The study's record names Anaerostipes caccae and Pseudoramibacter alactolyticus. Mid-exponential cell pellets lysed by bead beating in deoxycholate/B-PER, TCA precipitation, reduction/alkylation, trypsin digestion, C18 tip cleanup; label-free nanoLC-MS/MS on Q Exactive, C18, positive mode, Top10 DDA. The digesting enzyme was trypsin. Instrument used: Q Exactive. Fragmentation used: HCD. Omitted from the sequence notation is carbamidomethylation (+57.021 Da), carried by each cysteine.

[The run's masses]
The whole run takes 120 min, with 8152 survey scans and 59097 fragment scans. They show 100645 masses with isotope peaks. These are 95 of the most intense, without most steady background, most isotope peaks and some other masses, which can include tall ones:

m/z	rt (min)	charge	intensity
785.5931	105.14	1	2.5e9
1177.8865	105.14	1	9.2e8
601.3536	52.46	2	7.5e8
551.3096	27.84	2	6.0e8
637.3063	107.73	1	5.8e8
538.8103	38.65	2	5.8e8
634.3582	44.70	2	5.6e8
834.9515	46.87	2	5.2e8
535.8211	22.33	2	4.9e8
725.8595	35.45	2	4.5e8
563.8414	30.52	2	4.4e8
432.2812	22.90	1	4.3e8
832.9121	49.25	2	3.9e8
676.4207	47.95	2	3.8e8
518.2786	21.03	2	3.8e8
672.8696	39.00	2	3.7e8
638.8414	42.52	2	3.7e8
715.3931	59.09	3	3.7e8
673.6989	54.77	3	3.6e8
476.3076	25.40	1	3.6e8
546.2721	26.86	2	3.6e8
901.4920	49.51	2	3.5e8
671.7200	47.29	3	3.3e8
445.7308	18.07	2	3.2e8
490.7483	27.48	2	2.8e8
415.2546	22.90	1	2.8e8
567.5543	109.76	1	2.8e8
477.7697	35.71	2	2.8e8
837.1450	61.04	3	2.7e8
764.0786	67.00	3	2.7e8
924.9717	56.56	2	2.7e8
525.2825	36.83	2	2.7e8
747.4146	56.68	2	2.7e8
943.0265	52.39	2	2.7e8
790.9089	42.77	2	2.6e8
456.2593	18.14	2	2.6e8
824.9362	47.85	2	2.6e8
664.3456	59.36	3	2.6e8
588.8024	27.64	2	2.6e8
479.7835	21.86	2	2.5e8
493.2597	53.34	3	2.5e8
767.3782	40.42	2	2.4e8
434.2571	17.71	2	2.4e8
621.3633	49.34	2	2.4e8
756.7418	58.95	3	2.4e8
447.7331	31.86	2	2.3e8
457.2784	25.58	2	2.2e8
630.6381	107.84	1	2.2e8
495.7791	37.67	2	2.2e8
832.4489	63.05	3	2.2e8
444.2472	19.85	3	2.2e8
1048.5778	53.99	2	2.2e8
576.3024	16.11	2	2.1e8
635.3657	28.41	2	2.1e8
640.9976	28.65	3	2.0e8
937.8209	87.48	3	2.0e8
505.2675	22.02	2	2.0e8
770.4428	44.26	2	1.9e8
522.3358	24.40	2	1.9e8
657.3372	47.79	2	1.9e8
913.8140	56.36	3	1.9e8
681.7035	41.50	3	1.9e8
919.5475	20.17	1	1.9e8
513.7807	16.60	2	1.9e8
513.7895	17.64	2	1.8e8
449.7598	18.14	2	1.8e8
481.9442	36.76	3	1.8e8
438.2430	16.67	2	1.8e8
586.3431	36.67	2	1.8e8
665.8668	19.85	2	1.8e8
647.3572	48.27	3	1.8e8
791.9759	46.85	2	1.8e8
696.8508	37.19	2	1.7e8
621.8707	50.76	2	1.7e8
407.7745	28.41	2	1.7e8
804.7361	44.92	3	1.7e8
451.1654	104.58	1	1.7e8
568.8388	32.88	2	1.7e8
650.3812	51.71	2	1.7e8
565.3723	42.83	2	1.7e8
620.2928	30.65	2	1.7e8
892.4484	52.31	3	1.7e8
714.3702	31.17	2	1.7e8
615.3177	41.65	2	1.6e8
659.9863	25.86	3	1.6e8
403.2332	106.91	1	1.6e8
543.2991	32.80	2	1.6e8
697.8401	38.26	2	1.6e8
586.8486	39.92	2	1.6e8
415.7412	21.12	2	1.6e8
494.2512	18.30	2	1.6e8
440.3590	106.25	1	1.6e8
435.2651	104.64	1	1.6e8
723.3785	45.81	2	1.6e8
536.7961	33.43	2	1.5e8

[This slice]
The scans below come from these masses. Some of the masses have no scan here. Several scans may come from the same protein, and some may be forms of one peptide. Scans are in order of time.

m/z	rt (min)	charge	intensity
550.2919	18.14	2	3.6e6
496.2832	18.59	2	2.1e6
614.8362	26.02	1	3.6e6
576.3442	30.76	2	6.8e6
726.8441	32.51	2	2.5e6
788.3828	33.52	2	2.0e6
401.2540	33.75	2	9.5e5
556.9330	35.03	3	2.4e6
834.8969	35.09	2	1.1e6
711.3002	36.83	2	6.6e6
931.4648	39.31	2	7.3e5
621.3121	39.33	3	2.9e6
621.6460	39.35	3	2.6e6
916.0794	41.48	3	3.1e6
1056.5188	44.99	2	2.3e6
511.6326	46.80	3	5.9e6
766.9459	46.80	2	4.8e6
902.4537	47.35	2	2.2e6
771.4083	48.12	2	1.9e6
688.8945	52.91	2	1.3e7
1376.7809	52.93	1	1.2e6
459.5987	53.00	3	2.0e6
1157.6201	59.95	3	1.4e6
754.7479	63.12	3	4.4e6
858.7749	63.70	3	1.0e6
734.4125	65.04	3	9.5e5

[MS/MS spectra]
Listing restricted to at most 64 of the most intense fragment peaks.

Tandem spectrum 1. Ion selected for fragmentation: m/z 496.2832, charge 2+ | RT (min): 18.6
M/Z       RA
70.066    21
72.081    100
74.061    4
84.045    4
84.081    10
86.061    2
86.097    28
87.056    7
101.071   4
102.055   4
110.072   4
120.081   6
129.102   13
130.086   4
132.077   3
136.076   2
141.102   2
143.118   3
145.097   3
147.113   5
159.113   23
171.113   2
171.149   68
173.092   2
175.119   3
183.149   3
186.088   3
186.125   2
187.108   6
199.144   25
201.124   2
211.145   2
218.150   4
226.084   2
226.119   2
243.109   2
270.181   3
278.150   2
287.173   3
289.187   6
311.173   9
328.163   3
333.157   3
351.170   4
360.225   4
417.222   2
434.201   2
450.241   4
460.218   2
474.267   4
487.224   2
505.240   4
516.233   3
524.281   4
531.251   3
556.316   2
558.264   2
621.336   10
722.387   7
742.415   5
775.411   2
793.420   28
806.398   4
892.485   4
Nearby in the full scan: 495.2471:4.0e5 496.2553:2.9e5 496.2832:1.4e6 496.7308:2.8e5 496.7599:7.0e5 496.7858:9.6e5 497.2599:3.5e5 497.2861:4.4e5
Proposed peptide: VVATFNAAAK
Confidence: 0.99
Not ruled out: none
Marked peaks:
| m/z | ion |
|---|---|
| 72.081 | imm. V |
| 171.149 | a2 |
| 793.420 | y8 |
| 199.144 | b2 |
| 129.102 | y1-18 |
| 84.081 | imm. K-17 |
| 621.336 | y6 |
| 311.173 | y6^2+ |
| 722.387 | y7 |
| 87.056 | imm. N |
| 289.187 | y3 |
| 120.081 | imm. F |
| 147.113 | y1 |
| 74.061 | imm. T |
| 474.267 | y5 |
| 360.225 | y4 |
| 892.485 | y9 |
| 130.086 | y1-17 |
| 218.150 | y2 |
| 143.118 | internal-VA-28 |
| 270.181 | b3 |
| 186.088 | internal-NA |
| 333.157 | internal-FNA |
| 145.097 | internal-AT-28 |
| 328.163 | internal-NAAA |
| 775.411 | y8-18 |
| 173.092 | internal-AT |
| 434.201 | internal-ATFN |
| 201.124 | y2-17 |
| 171.113 | internal-VA |

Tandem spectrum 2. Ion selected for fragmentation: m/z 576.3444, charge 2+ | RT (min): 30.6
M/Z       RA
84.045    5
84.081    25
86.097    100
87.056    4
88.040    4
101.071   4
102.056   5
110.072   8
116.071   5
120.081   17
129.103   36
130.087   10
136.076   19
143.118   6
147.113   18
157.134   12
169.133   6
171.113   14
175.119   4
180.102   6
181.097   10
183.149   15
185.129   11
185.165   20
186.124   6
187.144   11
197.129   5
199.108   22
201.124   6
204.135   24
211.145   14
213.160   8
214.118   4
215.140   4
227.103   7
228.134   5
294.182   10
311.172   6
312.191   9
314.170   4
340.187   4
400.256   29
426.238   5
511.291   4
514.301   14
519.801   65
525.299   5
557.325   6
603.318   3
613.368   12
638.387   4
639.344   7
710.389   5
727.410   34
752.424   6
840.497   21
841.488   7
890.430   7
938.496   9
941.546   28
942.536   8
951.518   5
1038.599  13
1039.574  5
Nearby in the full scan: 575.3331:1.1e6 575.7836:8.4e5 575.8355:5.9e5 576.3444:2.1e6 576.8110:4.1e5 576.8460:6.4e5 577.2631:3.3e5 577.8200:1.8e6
Proposed peptide: IPTINVNPVGK
Confidence: 0.99
Not ruled out: none
Marked peaks:
| m/z | ion |
|---|---|
| 86.097 | imm. L/I |
| 519.801 | y10^2+ |
| 129.103 | y1-18 |
| 727.410 | y7 |
| 400.256 | y4 |
| 941.546 | y9 |
| 84.081 | imm. K-17 |
| 204.135 | y2 |
| 199.108 | internal-PT |
| 840.497 | y8 |
| 147.113 | y1 |
| 183.149 | a2 |
| 171.113 | internal-PT-28 |
| 514.301 | y5 |
| 211.145 | b2 |
| 1038.599 | y10 |
| 613.368 | y6 |
| 187.144 | internal-TI-28 |
| 181.097 | internal-PT-18 |
| 294.182 | b3-18 |
| 130.087 | y1-17 |
| 312.191 | b3 |
| 639.344 | internal-PTINVN |
| 186.124 | y2-18 |
| 752.424 | b7 |
| 311.172 | internal-VNP |
| 169.133 | internal-PV-28 |
| 197.129 | internal-PV |
| 228.134 | internal-IN |
| 426.238 | internal-PTIN |
| 710.389 | y7-17 |
| 87.056 | imm. N |
| 214.118 | internal-NV |
| 638.387 | b6 |
| 215.140 | internal-TI |
| 511.291 | y10-17^2+ |

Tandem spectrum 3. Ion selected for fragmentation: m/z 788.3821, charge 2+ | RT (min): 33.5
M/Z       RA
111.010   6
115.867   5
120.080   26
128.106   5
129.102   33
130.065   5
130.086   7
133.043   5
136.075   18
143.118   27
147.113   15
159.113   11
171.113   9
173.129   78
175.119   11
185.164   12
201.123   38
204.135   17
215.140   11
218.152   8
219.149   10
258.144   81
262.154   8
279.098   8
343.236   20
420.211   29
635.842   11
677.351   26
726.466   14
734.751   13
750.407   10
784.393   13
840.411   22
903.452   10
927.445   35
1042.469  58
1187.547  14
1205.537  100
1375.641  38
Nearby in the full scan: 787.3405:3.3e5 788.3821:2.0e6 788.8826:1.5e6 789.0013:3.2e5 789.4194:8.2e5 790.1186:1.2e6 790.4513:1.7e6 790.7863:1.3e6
Proposed peptide: SIGIYDSYGSISEGK
Confidence: 0.99
Not ruled out: none
Marked peaks:
| m/z | ion |
|---|---|
| 1205.537 | y11 |
| 258.144 | b3 |
| 173.129 | a2 |
| 1042.469 | y10 |
| 1375.641 | y13 |
| 201.123 | b2 |
| 927.445 | y9 |
| 129.102 | y1-18 |
| 420.211 | y4 |
| 143.118 | internal-IG-28 |
| 677.351 | y7 |
| 840.411 | y8 |
| 136.075 | imm. Y |
| 204.135 | y2 |
| 147.113 | y1 |
| 171.113 | internal-IG |
| 279.098 | internal-YD |
| 130.086 | y1-17 |

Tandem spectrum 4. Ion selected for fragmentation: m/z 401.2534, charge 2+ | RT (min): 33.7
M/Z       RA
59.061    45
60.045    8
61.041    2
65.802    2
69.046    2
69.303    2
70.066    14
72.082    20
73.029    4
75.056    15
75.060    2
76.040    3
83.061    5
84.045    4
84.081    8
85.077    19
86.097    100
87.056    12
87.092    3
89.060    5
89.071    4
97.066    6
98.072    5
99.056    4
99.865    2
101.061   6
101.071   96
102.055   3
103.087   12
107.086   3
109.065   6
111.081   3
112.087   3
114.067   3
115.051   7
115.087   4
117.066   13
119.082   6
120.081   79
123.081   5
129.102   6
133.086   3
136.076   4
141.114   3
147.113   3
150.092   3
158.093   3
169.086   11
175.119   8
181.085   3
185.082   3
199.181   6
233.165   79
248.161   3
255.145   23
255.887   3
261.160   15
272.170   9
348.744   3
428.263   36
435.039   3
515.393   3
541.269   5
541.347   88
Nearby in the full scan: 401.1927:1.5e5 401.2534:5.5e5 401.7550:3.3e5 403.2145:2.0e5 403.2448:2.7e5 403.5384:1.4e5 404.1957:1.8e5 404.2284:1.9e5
Proposed peptide: FIIGVPR
Confidence: 0.80
Not ruled out: none
Marked peaks:
| m/z | ion |
|---|---|
| 86.097 | imm. L/I |
| 541.347 | y5 |
| 233.165 | a2 |
| 120.081 | imm. F |
| 428.263 | y4 |
| 255.145 | y2-17 |
| 72.082 | imm. V |
| 261.160 | b2 |
| 70.066 | imm. P |
| 272.170 | y2 |
| 175.119 | y1 |
| 158.093 | y1-17 |
| 112.087 | imm. R-17 |

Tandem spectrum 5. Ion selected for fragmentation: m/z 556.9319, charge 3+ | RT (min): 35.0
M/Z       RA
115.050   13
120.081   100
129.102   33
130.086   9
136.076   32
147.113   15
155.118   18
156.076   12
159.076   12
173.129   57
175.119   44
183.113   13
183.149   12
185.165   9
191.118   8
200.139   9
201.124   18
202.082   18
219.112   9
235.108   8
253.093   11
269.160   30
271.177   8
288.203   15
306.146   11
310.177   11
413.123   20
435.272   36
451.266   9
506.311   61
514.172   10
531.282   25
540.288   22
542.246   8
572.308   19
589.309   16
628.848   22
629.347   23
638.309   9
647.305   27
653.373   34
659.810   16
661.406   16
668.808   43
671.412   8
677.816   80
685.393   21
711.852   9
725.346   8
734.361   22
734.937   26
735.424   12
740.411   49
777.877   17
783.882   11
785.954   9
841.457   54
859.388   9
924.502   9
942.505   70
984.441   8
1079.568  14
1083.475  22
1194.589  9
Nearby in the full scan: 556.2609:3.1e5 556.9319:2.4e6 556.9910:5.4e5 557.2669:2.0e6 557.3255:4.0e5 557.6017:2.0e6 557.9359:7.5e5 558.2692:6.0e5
Proposed peptide: GGSICDHTTSFAFIR
Confidence: 0.99
Not ruled out: none
Marked peaks:
| m/z | ion |
|---|---|
| 120.081 | imm. F |
| 677.816 | y11^2+ |
| 942.505 | y8 |
| 506.311 | y4 |
| 173.129 | internal-SI-28 |
| 841.457 | y7 |
| 740.411 | y6 |
| 175.119 | y1 |
| 668.808 | y11-18^2+ |
| 435.272 | y3 |
| 653.373 | y5 |
| 531.282 | y9-18^2+ |
| 734.361 | y12^2+ |
| 540.288 | y9^2+ |
| 413.123 | internal-CDH |
| 202.082 | b3 |
| 201.124 | internal-SI |
| 777.877 | y13^2+ |
| 288.203 | y2 |
| 1079.568 | y9 |
| 183.113 | internal-SI-18 |
| 115.050 | b2 |
| 306.146 | internal-SFA |
| 253.093 | internal-DH |
| 514.172 | internal-CDHT |
| 219.112 | internal-FA |
| 924.502 | y8-18 |
| 1194.589 | y10 |
| 235.108 | internal-SF |
| 191.118 | internal-FA-28 |
| 271.177 | y2-17 |
| 725.346 | y12-18^2+ |

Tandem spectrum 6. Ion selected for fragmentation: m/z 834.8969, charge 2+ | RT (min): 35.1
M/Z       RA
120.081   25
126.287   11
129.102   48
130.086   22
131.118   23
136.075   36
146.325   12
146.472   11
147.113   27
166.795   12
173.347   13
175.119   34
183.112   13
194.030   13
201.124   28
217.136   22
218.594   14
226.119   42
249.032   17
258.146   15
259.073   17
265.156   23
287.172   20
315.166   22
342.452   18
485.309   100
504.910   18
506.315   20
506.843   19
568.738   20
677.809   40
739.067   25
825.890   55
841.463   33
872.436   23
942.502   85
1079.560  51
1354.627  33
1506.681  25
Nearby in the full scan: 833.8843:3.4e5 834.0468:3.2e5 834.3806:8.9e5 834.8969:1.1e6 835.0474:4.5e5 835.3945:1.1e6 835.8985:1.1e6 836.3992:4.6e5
The same neutral mass as scan 5, at another charge and at about the same time. The peaks in common include scan 5's y1, y4, y7, y8, y9 and y11^2+.
Proposed peptide: GGSICDHTTSFAFIR
Confidence: 0.90
Not ruled out: none
Marked peaks:
| m/z | ion |
|---|---|
| 942.502 | y8 |
| 825.890 | parent-18^2+ |
| 1079.560 | y9 |
| 677.809 | y11^2+ |
| 175.119 | y1 |
| 841.463 | y7 |
| 1354.627 | y11 |
| 120.081 | imm. F |
| 315.166 | b4 |
| 287.172 | a4 |
| 506.315 | y4 |
| 258.146 | internal-GSI |

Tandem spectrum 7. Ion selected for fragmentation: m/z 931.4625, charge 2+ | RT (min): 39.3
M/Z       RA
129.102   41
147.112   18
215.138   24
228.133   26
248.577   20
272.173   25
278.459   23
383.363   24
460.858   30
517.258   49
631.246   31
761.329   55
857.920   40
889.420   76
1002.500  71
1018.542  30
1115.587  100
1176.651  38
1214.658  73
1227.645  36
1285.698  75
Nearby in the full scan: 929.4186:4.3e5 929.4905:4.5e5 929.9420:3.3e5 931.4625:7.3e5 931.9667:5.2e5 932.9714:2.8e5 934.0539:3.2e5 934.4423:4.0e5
Proposed peptide: FDENAAVIIKEDMNPR
Confidence: 0.99
Not ruled out: none
Marked peaks:
| m/z | ion |
|---|---|
| 1115.587 | y9 |
| 889.420 | y7 |
| 1285.698 | y11 |
| 1214.658 | y10 |
| 1002.500 | y8 |
| 761.329 | y6 |
| 517.258 | y4 |
| 857.920 | y15^2+ |
| 631.246 | b6-17 |
| 272.173 | y2 |

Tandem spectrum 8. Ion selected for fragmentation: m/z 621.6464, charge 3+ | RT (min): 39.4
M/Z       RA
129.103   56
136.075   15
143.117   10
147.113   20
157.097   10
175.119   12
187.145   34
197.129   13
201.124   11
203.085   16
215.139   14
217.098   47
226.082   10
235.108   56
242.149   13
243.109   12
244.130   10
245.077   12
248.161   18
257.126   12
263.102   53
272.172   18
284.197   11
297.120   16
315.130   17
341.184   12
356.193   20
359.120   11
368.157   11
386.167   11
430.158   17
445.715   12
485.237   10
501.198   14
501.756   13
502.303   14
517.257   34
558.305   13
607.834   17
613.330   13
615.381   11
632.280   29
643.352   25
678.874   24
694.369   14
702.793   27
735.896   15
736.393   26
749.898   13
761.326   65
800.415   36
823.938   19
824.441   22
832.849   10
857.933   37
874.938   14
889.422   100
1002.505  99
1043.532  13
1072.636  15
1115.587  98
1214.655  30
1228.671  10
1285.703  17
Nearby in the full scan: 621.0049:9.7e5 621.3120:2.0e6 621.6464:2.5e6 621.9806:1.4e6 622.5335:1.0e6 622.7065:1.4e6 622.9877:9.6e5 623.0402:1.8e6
Proposed peptide: FDENAAVIIKEDMNPR isolated at M+1
Confidence: 0.99
Not ruled out: none
Marked peaks:
| m/z | ion |
|---|---|
| 889.422 | y7 |
| 1002.505 | y8 |
| 1115.587 | y9 |
| 761.326 | y6 |
| 235.108 | a2 |
| 263.102 | b2 |
| 857.933 | y15^2+ |
| 800.415 | y14^2+ |
| 517.257 | y4 |
| 1214.655 | y10 |
| 632.280 | y5 |
| 736.393 | y13^2+ isotope |
| 643.352 | y11^2+ |
| 678.874 | y12^2+ |
| 356.193 | internal-NAAV |
| 272.172 | y2 |
| 607.834 | y10^2+ |
| 315.130 | internal-ENA |
| 1285.703 | y11 |
| 430.158 | internal-DENA |
| 297.120 | internal-ENA-18 |
| 735.896 | y13^2+ |
| 501.756 | y8^2+ |
| 242.149 | internal-AAV |
| 558.305 | y9^2+ |
| 175.119 | y1 |
| 257.126 | internal-NAA |
| 245.077 | internal-DE |
| 284.197 | internal-AVI |
| 359.120 | internal-DEN |
| 386.167 | internal-ENAA |

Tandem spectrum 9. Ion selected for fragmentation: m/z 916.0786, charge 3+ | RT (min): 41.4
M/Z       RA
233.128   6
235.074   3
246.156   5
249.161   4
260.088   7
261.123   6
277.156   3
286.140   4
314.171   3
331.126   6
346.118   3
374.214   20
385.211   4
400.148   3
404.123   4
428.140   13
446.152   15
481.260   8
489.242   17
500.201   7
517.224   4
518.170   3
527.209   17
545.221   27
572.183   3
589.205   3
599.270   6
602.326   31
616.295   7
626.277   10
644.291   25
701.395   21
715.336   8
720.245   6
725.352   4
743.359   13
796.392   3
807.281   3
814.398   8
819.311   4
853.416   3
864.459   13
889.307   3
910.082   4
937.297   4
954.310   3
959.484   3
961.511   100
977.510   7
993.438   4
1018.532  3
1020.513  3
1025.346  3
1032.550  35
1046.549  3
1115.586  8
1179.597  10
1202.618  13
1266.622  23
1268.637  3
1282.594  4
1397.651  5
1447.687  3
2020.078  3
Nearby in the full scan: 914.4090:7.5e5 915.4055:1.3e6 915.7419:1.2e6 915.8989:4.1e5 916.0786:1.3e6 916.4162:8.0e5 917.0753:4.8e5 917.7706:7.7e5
Proposed peptide: no confident match

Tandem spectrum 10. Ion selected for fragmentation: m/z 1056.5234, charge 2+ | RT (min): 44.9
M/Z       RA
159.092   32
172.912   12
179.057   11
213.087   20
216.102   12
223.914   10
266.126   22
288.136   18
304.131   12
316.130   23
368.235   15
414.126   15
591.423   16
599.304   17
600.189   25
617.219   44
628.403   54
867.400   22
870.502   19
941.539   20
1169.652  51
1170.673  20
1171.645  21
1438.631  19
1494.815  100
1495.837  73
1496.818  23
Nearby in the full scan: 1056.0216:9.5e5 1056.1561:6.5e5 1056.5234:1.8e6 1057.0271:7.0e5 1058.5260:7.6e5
Proposed peptide: WEDADPDIIDAGGQPASIIK isolated at M+1
Confidence: 0.90
Not ruled out: none
Marked peaks:
| m/z | ion |
|---|---|
| 1494.815 | y15 |
| 628.403 | y6 |
| 1169.652 | y12 |
| 617.219 | b5 |
| 159.092 | imm. W |
| 316.130 | b2 |
| 941.539 | y10 |
| 213.087 | internal-DP |
| 870.502 | y9 |
| 288.136 | a2 |

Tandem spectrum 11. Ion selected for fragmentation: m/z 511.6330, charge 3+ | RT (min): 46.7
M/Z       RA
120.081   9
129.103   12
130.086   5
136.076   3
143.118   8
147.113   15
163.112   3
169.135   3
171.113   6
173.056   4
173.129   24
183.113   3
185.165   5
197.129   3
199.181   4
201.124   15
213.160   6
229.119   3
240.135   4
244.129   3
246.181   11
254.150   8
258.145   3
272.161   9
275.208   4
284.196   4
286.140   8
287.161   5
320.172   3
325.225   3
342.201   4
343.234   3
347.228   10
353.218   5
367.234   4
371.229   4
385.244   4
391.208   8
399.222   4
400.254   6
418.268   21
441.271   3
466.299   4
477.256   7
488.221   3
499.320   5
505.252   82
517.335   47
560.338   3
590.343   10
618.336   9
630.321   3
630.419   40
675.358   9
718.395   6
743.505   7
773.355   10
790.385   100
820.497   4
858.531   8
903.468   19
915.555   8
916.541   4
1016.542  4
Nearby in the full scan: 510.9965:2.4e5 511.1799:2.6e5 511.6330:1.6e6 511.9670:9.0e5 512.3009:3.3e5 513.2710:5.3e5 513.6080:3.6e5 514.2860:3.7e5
Proposed peptide: RYANIGDIIVATVK
Confidence: 0.99
Not ruled out: none
Marked peaks:
| m/z | ion |
|---|---|
| 790.385 | b7 |
| 505.252 | b4 |
| 517.335 | y5 |
| 630.419 | y6 |
| 418.268 | y4 |
| 903.468 | b8 |
| 147.113 | y1 |
| 201.124 | y4-17^2+ |
| 129.103 | y1-18 |
| 246.181 | y2 |
| 347.228 | y3 |
| 590.343 | a5 |
| 773.355 | b7-17 |
| 618.336 | b5 |
| 675.358 | b6 |
| 272.161 | internal-VAT |
| 254.150 | internal-VAT-18 |
| 286.140 | internal-IGD |
| 391.208 | b3 |
| 143.118 | internal-IG-28 |
| 915.555 | y9 |
| 858.531 | y8 |
| 477.256 | a4 |
| 743.505 | y7 |
| 171.113 | internal-IG |
| 213.160 | internal-IV |
| 400.254 | y4-18 |
| 185.165 | internal-IV-28 |
| 130.086 | y1-17 |
| 499.320 | y5-18 |
| 385.244 | internal-IVAT |
| 173.056 | internal-GD |
| 284.196 | internal-IVA |
| 371.229 | internal-VATV |
| 342.201 | internal-DII |
| 399.222 | internal-IGDI |
| 320.172 | b2 |
| 441.271 | internal-DIIV |
| 488.221 | b4-17 |
| 136.076 | imm. Y |
| 229.119 | internal-DI |

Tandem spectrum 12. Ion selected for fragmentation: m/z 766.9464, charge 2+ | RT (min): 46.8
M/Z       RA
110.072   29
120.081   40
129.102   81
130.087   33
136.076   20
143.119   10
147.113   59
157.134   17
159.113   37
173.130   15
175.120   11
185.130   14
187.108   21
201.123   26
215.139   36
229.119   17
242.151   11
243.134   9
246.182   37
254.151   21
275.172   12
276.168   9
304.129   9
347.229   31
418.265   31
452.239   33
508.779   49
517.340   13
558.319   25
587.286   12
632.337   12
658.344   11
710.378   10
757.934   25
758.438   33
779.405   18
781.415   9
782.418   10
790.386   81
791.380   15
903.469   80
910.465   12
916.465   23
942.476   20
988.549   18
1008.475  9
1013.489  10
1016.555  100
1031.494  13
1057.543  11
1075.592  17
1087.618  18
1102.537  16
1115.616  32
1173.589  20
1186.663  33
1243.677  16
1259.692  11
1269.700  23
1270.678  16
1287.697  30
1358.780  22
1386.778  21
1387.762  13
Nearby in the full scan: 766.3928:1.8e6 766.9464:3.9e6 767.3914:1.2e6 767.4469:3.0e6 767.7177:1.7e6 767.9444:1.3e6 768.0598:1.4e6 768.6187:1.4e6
The same neutral mass as scan 11, at another charge and at about the same time. Shared peaks include scan 11's b7, b8, y1, y2, y3, y4 and y5.
Proposed peptide: RYANIGDIIVATVK
Confidence: 0.99
Not ruled out: none
Marked peaks:
| m/z | ion |
|---|---|
| 1016.555 | b9 |
| 790.386 | b7 |
| 129.102 | y1-18 |
| 903.469 | b8 |
| 147.113 | y1 |
| 508.779 | b9^2+ |
| 246.182 | y2 |
| 1186.663 | b11 |
| 130.087 | y1-17 |
| 758.438 | parent-17^2+ |
| 452.239 | b8^2+ |
| 1115.616 | b10 |
| 418.265 | y4 |
| 347.229 | y3 |
| 1287.697 | b12 |
| 201.123 | internal-TV |
| 757.934 | parent-18^2+ |
| 558.319 | b10^2+ |
| 1269.700 | b12-18 |
| 1358.780 | y13-18 |
| 1386.778 | b13 |
| 136.076 | imm. Y |
| 229.119 | internal-DI |
| 1270.678 | b12-17 |
| 173.130 | internal-TV-28 |
| 517.340 | y5 |

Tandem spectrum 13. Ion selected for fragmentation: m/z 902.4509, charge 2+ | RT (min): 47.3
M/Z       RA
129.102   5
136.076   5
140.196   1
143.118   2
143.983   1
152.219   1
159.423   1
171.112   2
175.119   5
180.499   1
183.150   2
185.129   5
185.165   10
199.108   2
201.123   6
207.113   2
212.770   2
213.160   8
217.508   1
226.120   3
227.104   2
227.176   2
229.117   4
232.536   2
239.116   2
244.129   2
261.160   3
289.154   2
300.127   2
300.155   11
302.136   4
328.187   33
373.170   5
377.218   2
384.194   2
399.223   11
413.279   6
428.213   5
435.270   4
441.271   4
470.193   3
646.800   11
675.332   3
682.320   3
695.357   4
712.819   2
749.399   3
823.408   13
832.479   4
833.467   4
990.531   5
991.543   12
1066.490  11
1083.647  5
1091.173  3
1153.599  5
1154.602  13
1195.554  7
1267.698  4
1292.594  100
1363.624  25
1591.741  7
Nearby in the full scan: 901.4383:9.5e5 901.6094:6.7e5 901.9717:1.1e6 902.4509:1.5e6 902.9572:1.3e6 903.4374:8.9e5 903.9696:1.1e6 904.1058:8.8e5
Proposed peptide: LVDIAPENEGAMEFIR
Confidence: 0.99
Not ruled out: none
Marked peaks:
| m/z | ion |
|---|---|
| 1292.594 | y11 |
| 328.187 | b3 |
| 1363.624 | y12 |
| 823.408 | y7 |
| 646.800 | y11^2+ |
| 1066.490 | y9 |
| 300.155 | internal-DIA |
| 399.223 | internal-VDIA |
| 185.165 | a2 |
| 213.160 | b2 |
| 1591.741 | y14 |
| 413.279 | a4 |
| 201.123 | internal-DI-28 |
| 185.129 | internal-IA |
| 175.119 | y1 |
| 441.271 | b4 |
| 229.117 | internal-DI |
| 695.357 | y5 |
| 435.270 | y3 |
| 261.160 | internal-FI |
| 682.320 | y12^2+ |
| 199.108 | internal-PE-28 |
| 227.104 | internal-PE |

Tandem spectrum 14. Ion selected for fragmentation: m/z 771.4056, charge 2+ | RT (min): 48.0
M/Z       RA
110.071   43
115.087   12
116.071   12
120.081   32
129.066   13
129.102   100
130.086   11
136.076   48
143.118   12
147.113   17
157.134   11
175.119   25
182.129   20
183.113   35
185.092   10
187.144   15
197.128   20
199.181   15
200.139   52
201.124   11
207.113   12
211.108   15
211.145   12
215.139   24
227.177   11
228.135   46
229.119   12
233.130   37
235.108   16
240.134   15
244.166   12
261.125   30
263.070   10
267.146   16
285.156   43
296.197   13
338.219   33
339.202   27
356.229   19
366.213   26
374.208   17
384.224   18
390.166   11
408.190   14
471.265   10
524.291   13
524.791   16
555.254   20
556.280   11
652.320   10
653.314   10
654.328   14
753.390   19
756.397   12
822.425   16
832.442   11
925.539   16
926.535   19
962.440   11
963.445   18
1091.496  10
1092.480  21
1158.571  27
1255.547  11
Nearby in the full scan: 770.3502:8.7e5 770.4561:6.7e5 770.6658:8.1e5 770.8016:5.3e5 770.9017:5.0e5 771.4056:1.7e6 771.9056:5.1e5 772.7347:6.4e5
Proposed peptide: none found

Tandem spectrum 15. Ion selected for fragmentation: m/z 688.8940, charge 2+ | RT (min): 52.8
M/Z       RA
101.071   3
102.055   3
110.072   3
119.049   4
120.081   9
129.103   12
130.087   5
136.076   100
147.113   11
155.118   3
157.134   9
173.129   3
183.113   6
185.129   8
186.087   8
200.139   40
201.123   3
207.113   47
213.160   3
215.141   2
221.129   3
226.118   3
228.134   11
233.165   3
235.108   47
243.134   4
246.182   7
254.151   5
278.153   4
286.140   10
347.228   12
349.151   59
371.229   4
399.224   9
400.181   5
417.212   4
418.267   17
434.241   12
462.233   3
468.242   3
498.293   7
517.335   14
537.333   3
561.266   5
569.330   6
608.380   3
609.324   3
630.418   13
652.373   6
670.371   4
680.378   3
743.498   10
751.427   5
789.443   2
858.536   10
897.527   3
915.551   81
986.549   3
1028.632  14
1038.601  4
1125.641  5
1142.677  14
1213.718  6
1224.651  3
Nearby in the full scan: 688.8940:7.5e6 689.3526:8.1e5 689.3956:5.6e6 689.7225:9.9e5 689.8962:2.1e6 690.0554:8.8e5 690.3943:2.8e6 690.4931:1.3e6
Compared with scan 11, the neutral mass is about 156.10 Da lighter. Recurring here: that scan's y2, y3, y4, y5, y6, y7, y8 and y9. Shifted by that mass: that scan's b3 to 235.108 (b2 here), b4 to 349.151 (b3 here), b5 to 462.233 (b4 here).
Proposed peptide: YANIGDIIVATVK
Confidence: 0.99
Not ruled out: none
Marked peaks:
| m/z | ion |
|---|---|
| 136.076 | imm. Y |
| 915.551 | y9 |
| 349.151 | b3 |
| 235.108 | b2 |
| 207.113 | a2 |
| 200.139 | internal-NI-28 |
| 418.267 | y4 |
| 517.335 | y5 |
| 1142.677 | y11 |
| 1028.632 | y10 |
| 630.418 | y6 |
| 434.241 | a4 |
| 347.228 | y3 |
| 129.103 | y1-18 |
| 147.113 | y1 |
| 228.134 | internal-NI |
| 286.140 | internal-IGD |
| 858.536 | y8 |
| 743.498 | y7 |
| 399.224 | internal-IGDI |
| 186.087 | internal-AN |
| 246.182 | y2 |
| 1213.718 | y12 |
| 183.113 | internal-TV-18 |
| 130.087 | y1-17 |
| 1125.641 | y11-17 |
| 400.181 | internal-NIGD |
| 371.229 | internal-VATV |
| 213.160 | internal-IV |
| 680.378 | parent-17^2+ |
| 201.123 | internal-TV |
| 173.129 | internal-TV-28 |
| 462.233 | b4 |

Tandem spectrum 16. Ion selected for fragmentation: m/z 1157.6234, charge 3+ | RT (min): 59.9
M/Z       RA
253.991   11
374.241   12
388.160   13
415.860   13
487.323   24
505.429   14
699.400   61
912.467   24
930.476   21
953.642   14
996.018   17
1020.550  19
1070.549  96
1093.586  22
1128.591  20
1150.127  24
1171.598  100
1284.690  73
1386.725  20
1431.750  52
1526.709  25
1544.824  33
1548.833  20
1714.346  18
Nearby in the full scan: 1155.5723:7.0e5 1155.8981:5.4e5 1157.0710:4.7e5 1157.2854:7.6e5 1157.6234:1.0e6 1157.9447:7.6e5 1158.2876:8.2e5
Proposed peptide: GSGGFGGPLTVKPEEGKDVLLFITGGGAEPDIVQK isolated at M+1
Confidence: 0.90
Not ruled out: none
Marked peaks:
| m/z | ion |
|---|---|
| 1171.598 | y12 |
| 1070.549 | y11 |
| 1284.690 | y13 |
| 699.400 | y6 |
| 1431.750 | y14 |
| 1544.824 | y15 |
| 1150.127 | b23^2+ |
| 912.467 | b11-18 |
| 487.323 | y4 |
| 1093.586 | b22^2+ |
| 930.476 | b11 |
| 1020.550 | y20-17^2+ |
| 388.160 | b5-18 |
| 374.241 | y3 |

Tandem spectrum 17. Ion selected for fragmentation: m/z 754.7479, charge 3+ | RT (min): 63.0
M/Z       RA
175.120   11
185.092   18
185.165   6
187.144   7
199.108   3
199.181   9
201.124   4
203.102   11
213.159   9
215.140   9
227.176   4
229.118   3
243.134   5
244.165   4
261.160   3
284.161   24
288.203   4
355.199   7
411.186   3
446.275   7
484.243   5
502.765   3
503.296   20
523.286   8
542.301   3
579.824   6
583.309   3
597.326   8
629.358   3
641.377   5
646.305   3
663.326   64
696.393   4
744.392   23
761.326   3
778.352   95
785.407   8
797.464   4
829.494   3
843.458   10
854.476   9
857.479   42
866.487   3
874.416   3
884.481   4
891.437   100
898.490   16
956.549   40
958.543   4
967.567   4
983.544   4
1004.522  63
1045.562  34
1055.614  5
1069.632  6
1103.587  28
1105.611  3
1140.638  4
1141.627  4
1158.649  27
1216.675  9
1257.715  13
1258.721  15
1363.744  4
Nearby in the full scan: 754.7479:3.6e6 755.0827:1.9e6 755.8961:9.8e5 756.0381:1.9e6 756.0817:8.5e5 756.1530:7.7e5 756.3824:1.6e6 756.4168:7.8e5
Proposed peptide: TTVPEKEIFLVIIDCGGTLR isolated at M+1
Confidence: 0.99
Not ruled out: none
Marked peaks:
| m/z | ion |
|---|---|
| 891.437 | y8 |
| 778.352 | y7 |
| 663.326 | y6 |
| 1004.522 | y9 |
| 1045.562 | b9 |
| 1103.587 | y10 |
| 1158.649 | b10 |
| 284.161 | b3-18 |
| 744.392 | internal-PEKEIF |
| 503.296 | y5 |
| 185.092 | b2-18 |
| 898.490 | b8 |
| 1258.721 | b11 isotope |
| 1257.715 | b11 |
| 175.120 | y1 |
| 203.102 | b2 |
| 199.181 | internal-II-28 |
| 215.140 | internal-TL |
| 1216.675 | y11 |
| 213.159 | internal-LV |
| 785.407 | b7 |
| 523.286 | b9^2+ |
| 597.326 | internal-PEKEI |
| 446.275 | y4 |
| 355.199 | internal-PEK |
| 187.144 | internal-TL-28 |
| 185.165 | internal-LV-28 |
| 579.824 | b10^2+ |
| 243.134 | internal-EI |
| 484.243 | internal-PEKE |
| 288.203 | y2 |
| 1141.627 | b10-17 |
| 1363.744 | y12 |
| 201.124 | internal-TV |
| 227.176 | internal-II |
| 1140.638 | b10-18 |
| 761.326 | y7-17 |
| 229.118 | internal-ID |
| 502.765 | y9^2+ |
| 874.416 | y8-17 |
| 261.160 | internal-IF |
| 629.358 | b11^2+ |
| 646.305 | y6-17 |

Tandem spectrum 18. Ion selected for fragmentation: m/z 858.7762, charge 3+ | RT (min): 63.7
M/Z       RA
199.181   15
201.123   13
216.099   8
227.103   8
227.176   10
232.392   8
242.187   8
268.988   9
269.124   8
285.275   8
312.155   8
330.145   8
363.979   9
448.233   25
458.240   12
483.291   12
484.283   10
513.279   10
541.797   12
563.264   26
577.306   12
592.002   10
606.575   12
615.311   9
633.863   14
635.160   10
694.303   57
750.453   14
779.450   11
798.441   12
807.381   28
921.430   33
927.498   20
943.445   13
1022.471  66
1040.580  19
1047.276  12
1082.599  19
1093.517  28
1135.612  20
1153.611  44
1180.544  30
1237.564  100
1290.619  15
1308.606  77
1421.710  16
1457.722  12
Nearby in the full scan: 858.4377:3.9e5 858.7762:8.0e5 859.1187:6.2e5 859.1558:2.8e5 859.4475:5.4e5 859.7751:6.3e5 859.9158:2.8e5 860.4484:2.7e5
Proposed peptide: VVGNLATLAEGGAIAGSATNLMDCLR
Confidence: 0.99
Not ruled out: none
Marked peaks:
| m/z | ion |
|---|---|
| 1237.564 | y11 |
| 1308.606 | y12 |
| 1022.471 | y8 |
| 694.303 | y5 |
| 1153.611 | b13 |
| 921.430 | y7 |
| 1180.544 | y10 |
| 1093.517 | y9 |
| 807.381 | y6 |
| 563.264 | y4 |
| 448.233 | y3 |
| 1135.612 | b13-18 |
| 1082.599 | b12 |
| 1421.710 | y13 |
| 750.453 | b8-18 |
| 483.291 | b5 |
| 216.099 | internal-TN |

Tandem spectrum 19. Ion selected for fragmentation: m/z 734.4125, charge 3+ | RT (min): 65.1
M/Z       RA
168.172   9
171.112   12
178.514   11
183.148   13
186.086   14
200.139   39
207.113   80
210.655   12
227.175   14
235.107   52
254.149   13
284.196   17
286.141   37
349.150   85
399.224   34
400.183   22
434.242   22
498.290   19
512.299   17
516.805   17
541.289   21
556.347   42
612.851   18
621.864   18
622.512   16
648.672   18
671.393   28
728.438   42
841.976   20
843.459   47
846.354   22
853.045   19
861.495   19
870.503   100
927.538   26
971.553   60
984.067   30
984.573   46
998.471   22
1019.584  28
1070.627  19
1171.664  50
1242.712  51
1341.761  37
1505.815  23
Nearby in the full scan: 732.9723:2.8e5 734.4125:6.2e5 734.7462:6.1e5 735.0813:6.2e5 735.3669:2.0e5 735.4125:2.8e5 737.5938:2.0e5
Against scan 15, the neutral mass is about 824.44 Da heavier. Shared peaks include scan 15's b2 and b3. Moved by the same mass: that scan's y1 to 971.553 (y10 here), y2 to 1070.627 (y11 here), y3 to 1171.664 (y12 here), y4 to 1242.712 (y13 here), y5 to 1341.761 (y14 here).
Proposed peptide: YANIGDIIVATVKDATPGGVVK
Confidence: 0.99
Not ruled out: none
Marked peaks:
| m/z | ion |
|---|---|
| 870.503 | y18^2+ |
| 349.150 | b3 |
| 207.113 | a2 |
| 971.553 | y10 |
| 235.107 | b2 |
| 1242.712 | y13 |
| 1171.664 | y12 |
| 843.459 | y9 |
| 984.573 | y20^2+ isotope |
| 556.347 | y6 |
| 728.438 | y8 |
| 286.141 | internal-IGD |
| 1341.761 | y14 |
| 399.224 | internal-IGDI |
| 984.067 | y20^2+ |
| 1019.584 | y21^2+ |
| 671.393 | y14^2+ |
| 400.183 | internal-NIGD |
| 861.495 | y18-18^2+ |
| 1070.627 | y11 |
| 612.851 | y13-18^2+ |
| 621.864 | y13^2+ |
| 284.196 | internal-IVA |
| 227.175 | internal-II |
| 171.112 | internal-IG |

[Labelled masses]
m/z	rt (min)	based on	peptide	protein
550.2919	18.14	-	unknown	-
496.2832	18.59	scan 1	VVATFNAAAK	srlE
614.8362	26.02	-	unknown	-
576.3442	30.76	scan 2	IPTINVNPVGK	srlE
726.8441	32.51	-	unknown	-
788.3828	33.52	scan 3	SIGIYDSYGSISEGK	nagA
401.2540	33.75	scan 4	FIIGVPR (uncertain)	srlE, if the peptide is right
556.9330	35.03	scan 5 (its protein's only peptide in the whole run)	GGSICDHTTSFAFIR	3-oxoacid CoA-transferase, B subunit (B0MIM1) (rests on one peptide)
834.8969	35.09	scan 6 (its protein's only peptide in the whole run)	GGSICDHTTSFAFIR	3-oxoacid CoA-transferase, B subunit (B0MIM1) (rests on one peptide)
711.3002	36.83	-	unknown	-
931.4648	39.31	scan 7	FDENAAVIIKEDMNPR	rplN
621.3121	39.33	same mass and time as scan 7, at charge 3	FDENAAVIIKEDMNPR	rplN
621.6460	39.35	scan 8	FDENAAVIIKEDMNPR isolated at M+1	rplN
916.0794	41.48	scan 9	unknown	-
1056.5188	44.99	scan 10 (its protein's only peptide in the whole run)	WEDADPDIIDAGGQPASIIK isolated at M+1	3-oxoacid CoA-transferase, B subunit (B0MIM1) (rests on one peptide)
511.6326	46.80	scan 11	RYANIGDIIVATVK	rplN
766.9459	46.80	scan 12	RYANIGDIIVATVK	rplN
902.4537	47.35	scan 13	LVDIAPENEGAMEFIR	nagA
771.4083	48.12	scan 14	unknown	-
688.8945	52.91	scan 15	YANIGDIIVATVK	rplN
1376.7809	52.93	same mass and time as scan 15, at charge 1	YANIGDIIVATVK	rplN
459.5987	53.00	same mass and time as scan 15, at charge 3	YANIGDIIVATVK	rplN
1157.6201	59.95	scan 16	GSGGFGGPLTVKPEEGKDVLLFITGGGAEPDIVQK isolated at M+1	srlE
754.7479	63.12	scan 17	TTVPEKEIFLVIIDCGGTLR isolated at M+1	srlE
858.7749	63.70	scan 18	VVGNLATLAEGGAIAGSATNLMDCLR	nagA
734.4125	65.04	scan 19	YANIGDIIVATVKDATPGGVVK	rplN

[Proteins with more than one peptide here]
- Scans 1, 2, 16 and 17: 4 peptides of PTS system, glucitol/sorbitol-specific, IIBC component (srlE, B0M9P6, Anaerostipes caccae). These scans cover residues 12-46, 61-80, 89-99 and 176-185 of its 337 residues. Scan 4 may belong here too.
- Scans 3, 13 and 18: 3 peptides of N-acetylglucosamine-6-phosphate deacetylase (nagA, B0MGE8, Anaerostipes caccae). These scans cover residues 158-173, 284-309 and 333-347 of its 373 residues.
- Scans 5, 6 and 10: 2 peptides of 3-oxoacid CoA-transferase, B subunit (ANACAC_03476, B0MIM1, Anaerostipes caccae). These scans cover residues 61-95 of its 219 residues.
- Scans 7, 8, 11, 12, 15 and 19: 4 peptides of Large ribosomal subunit protein uL14 (rplN, B0MGU7, Anaerostipes caccae). These scans cover residues 31-53 and 79-94 of its 122 residues.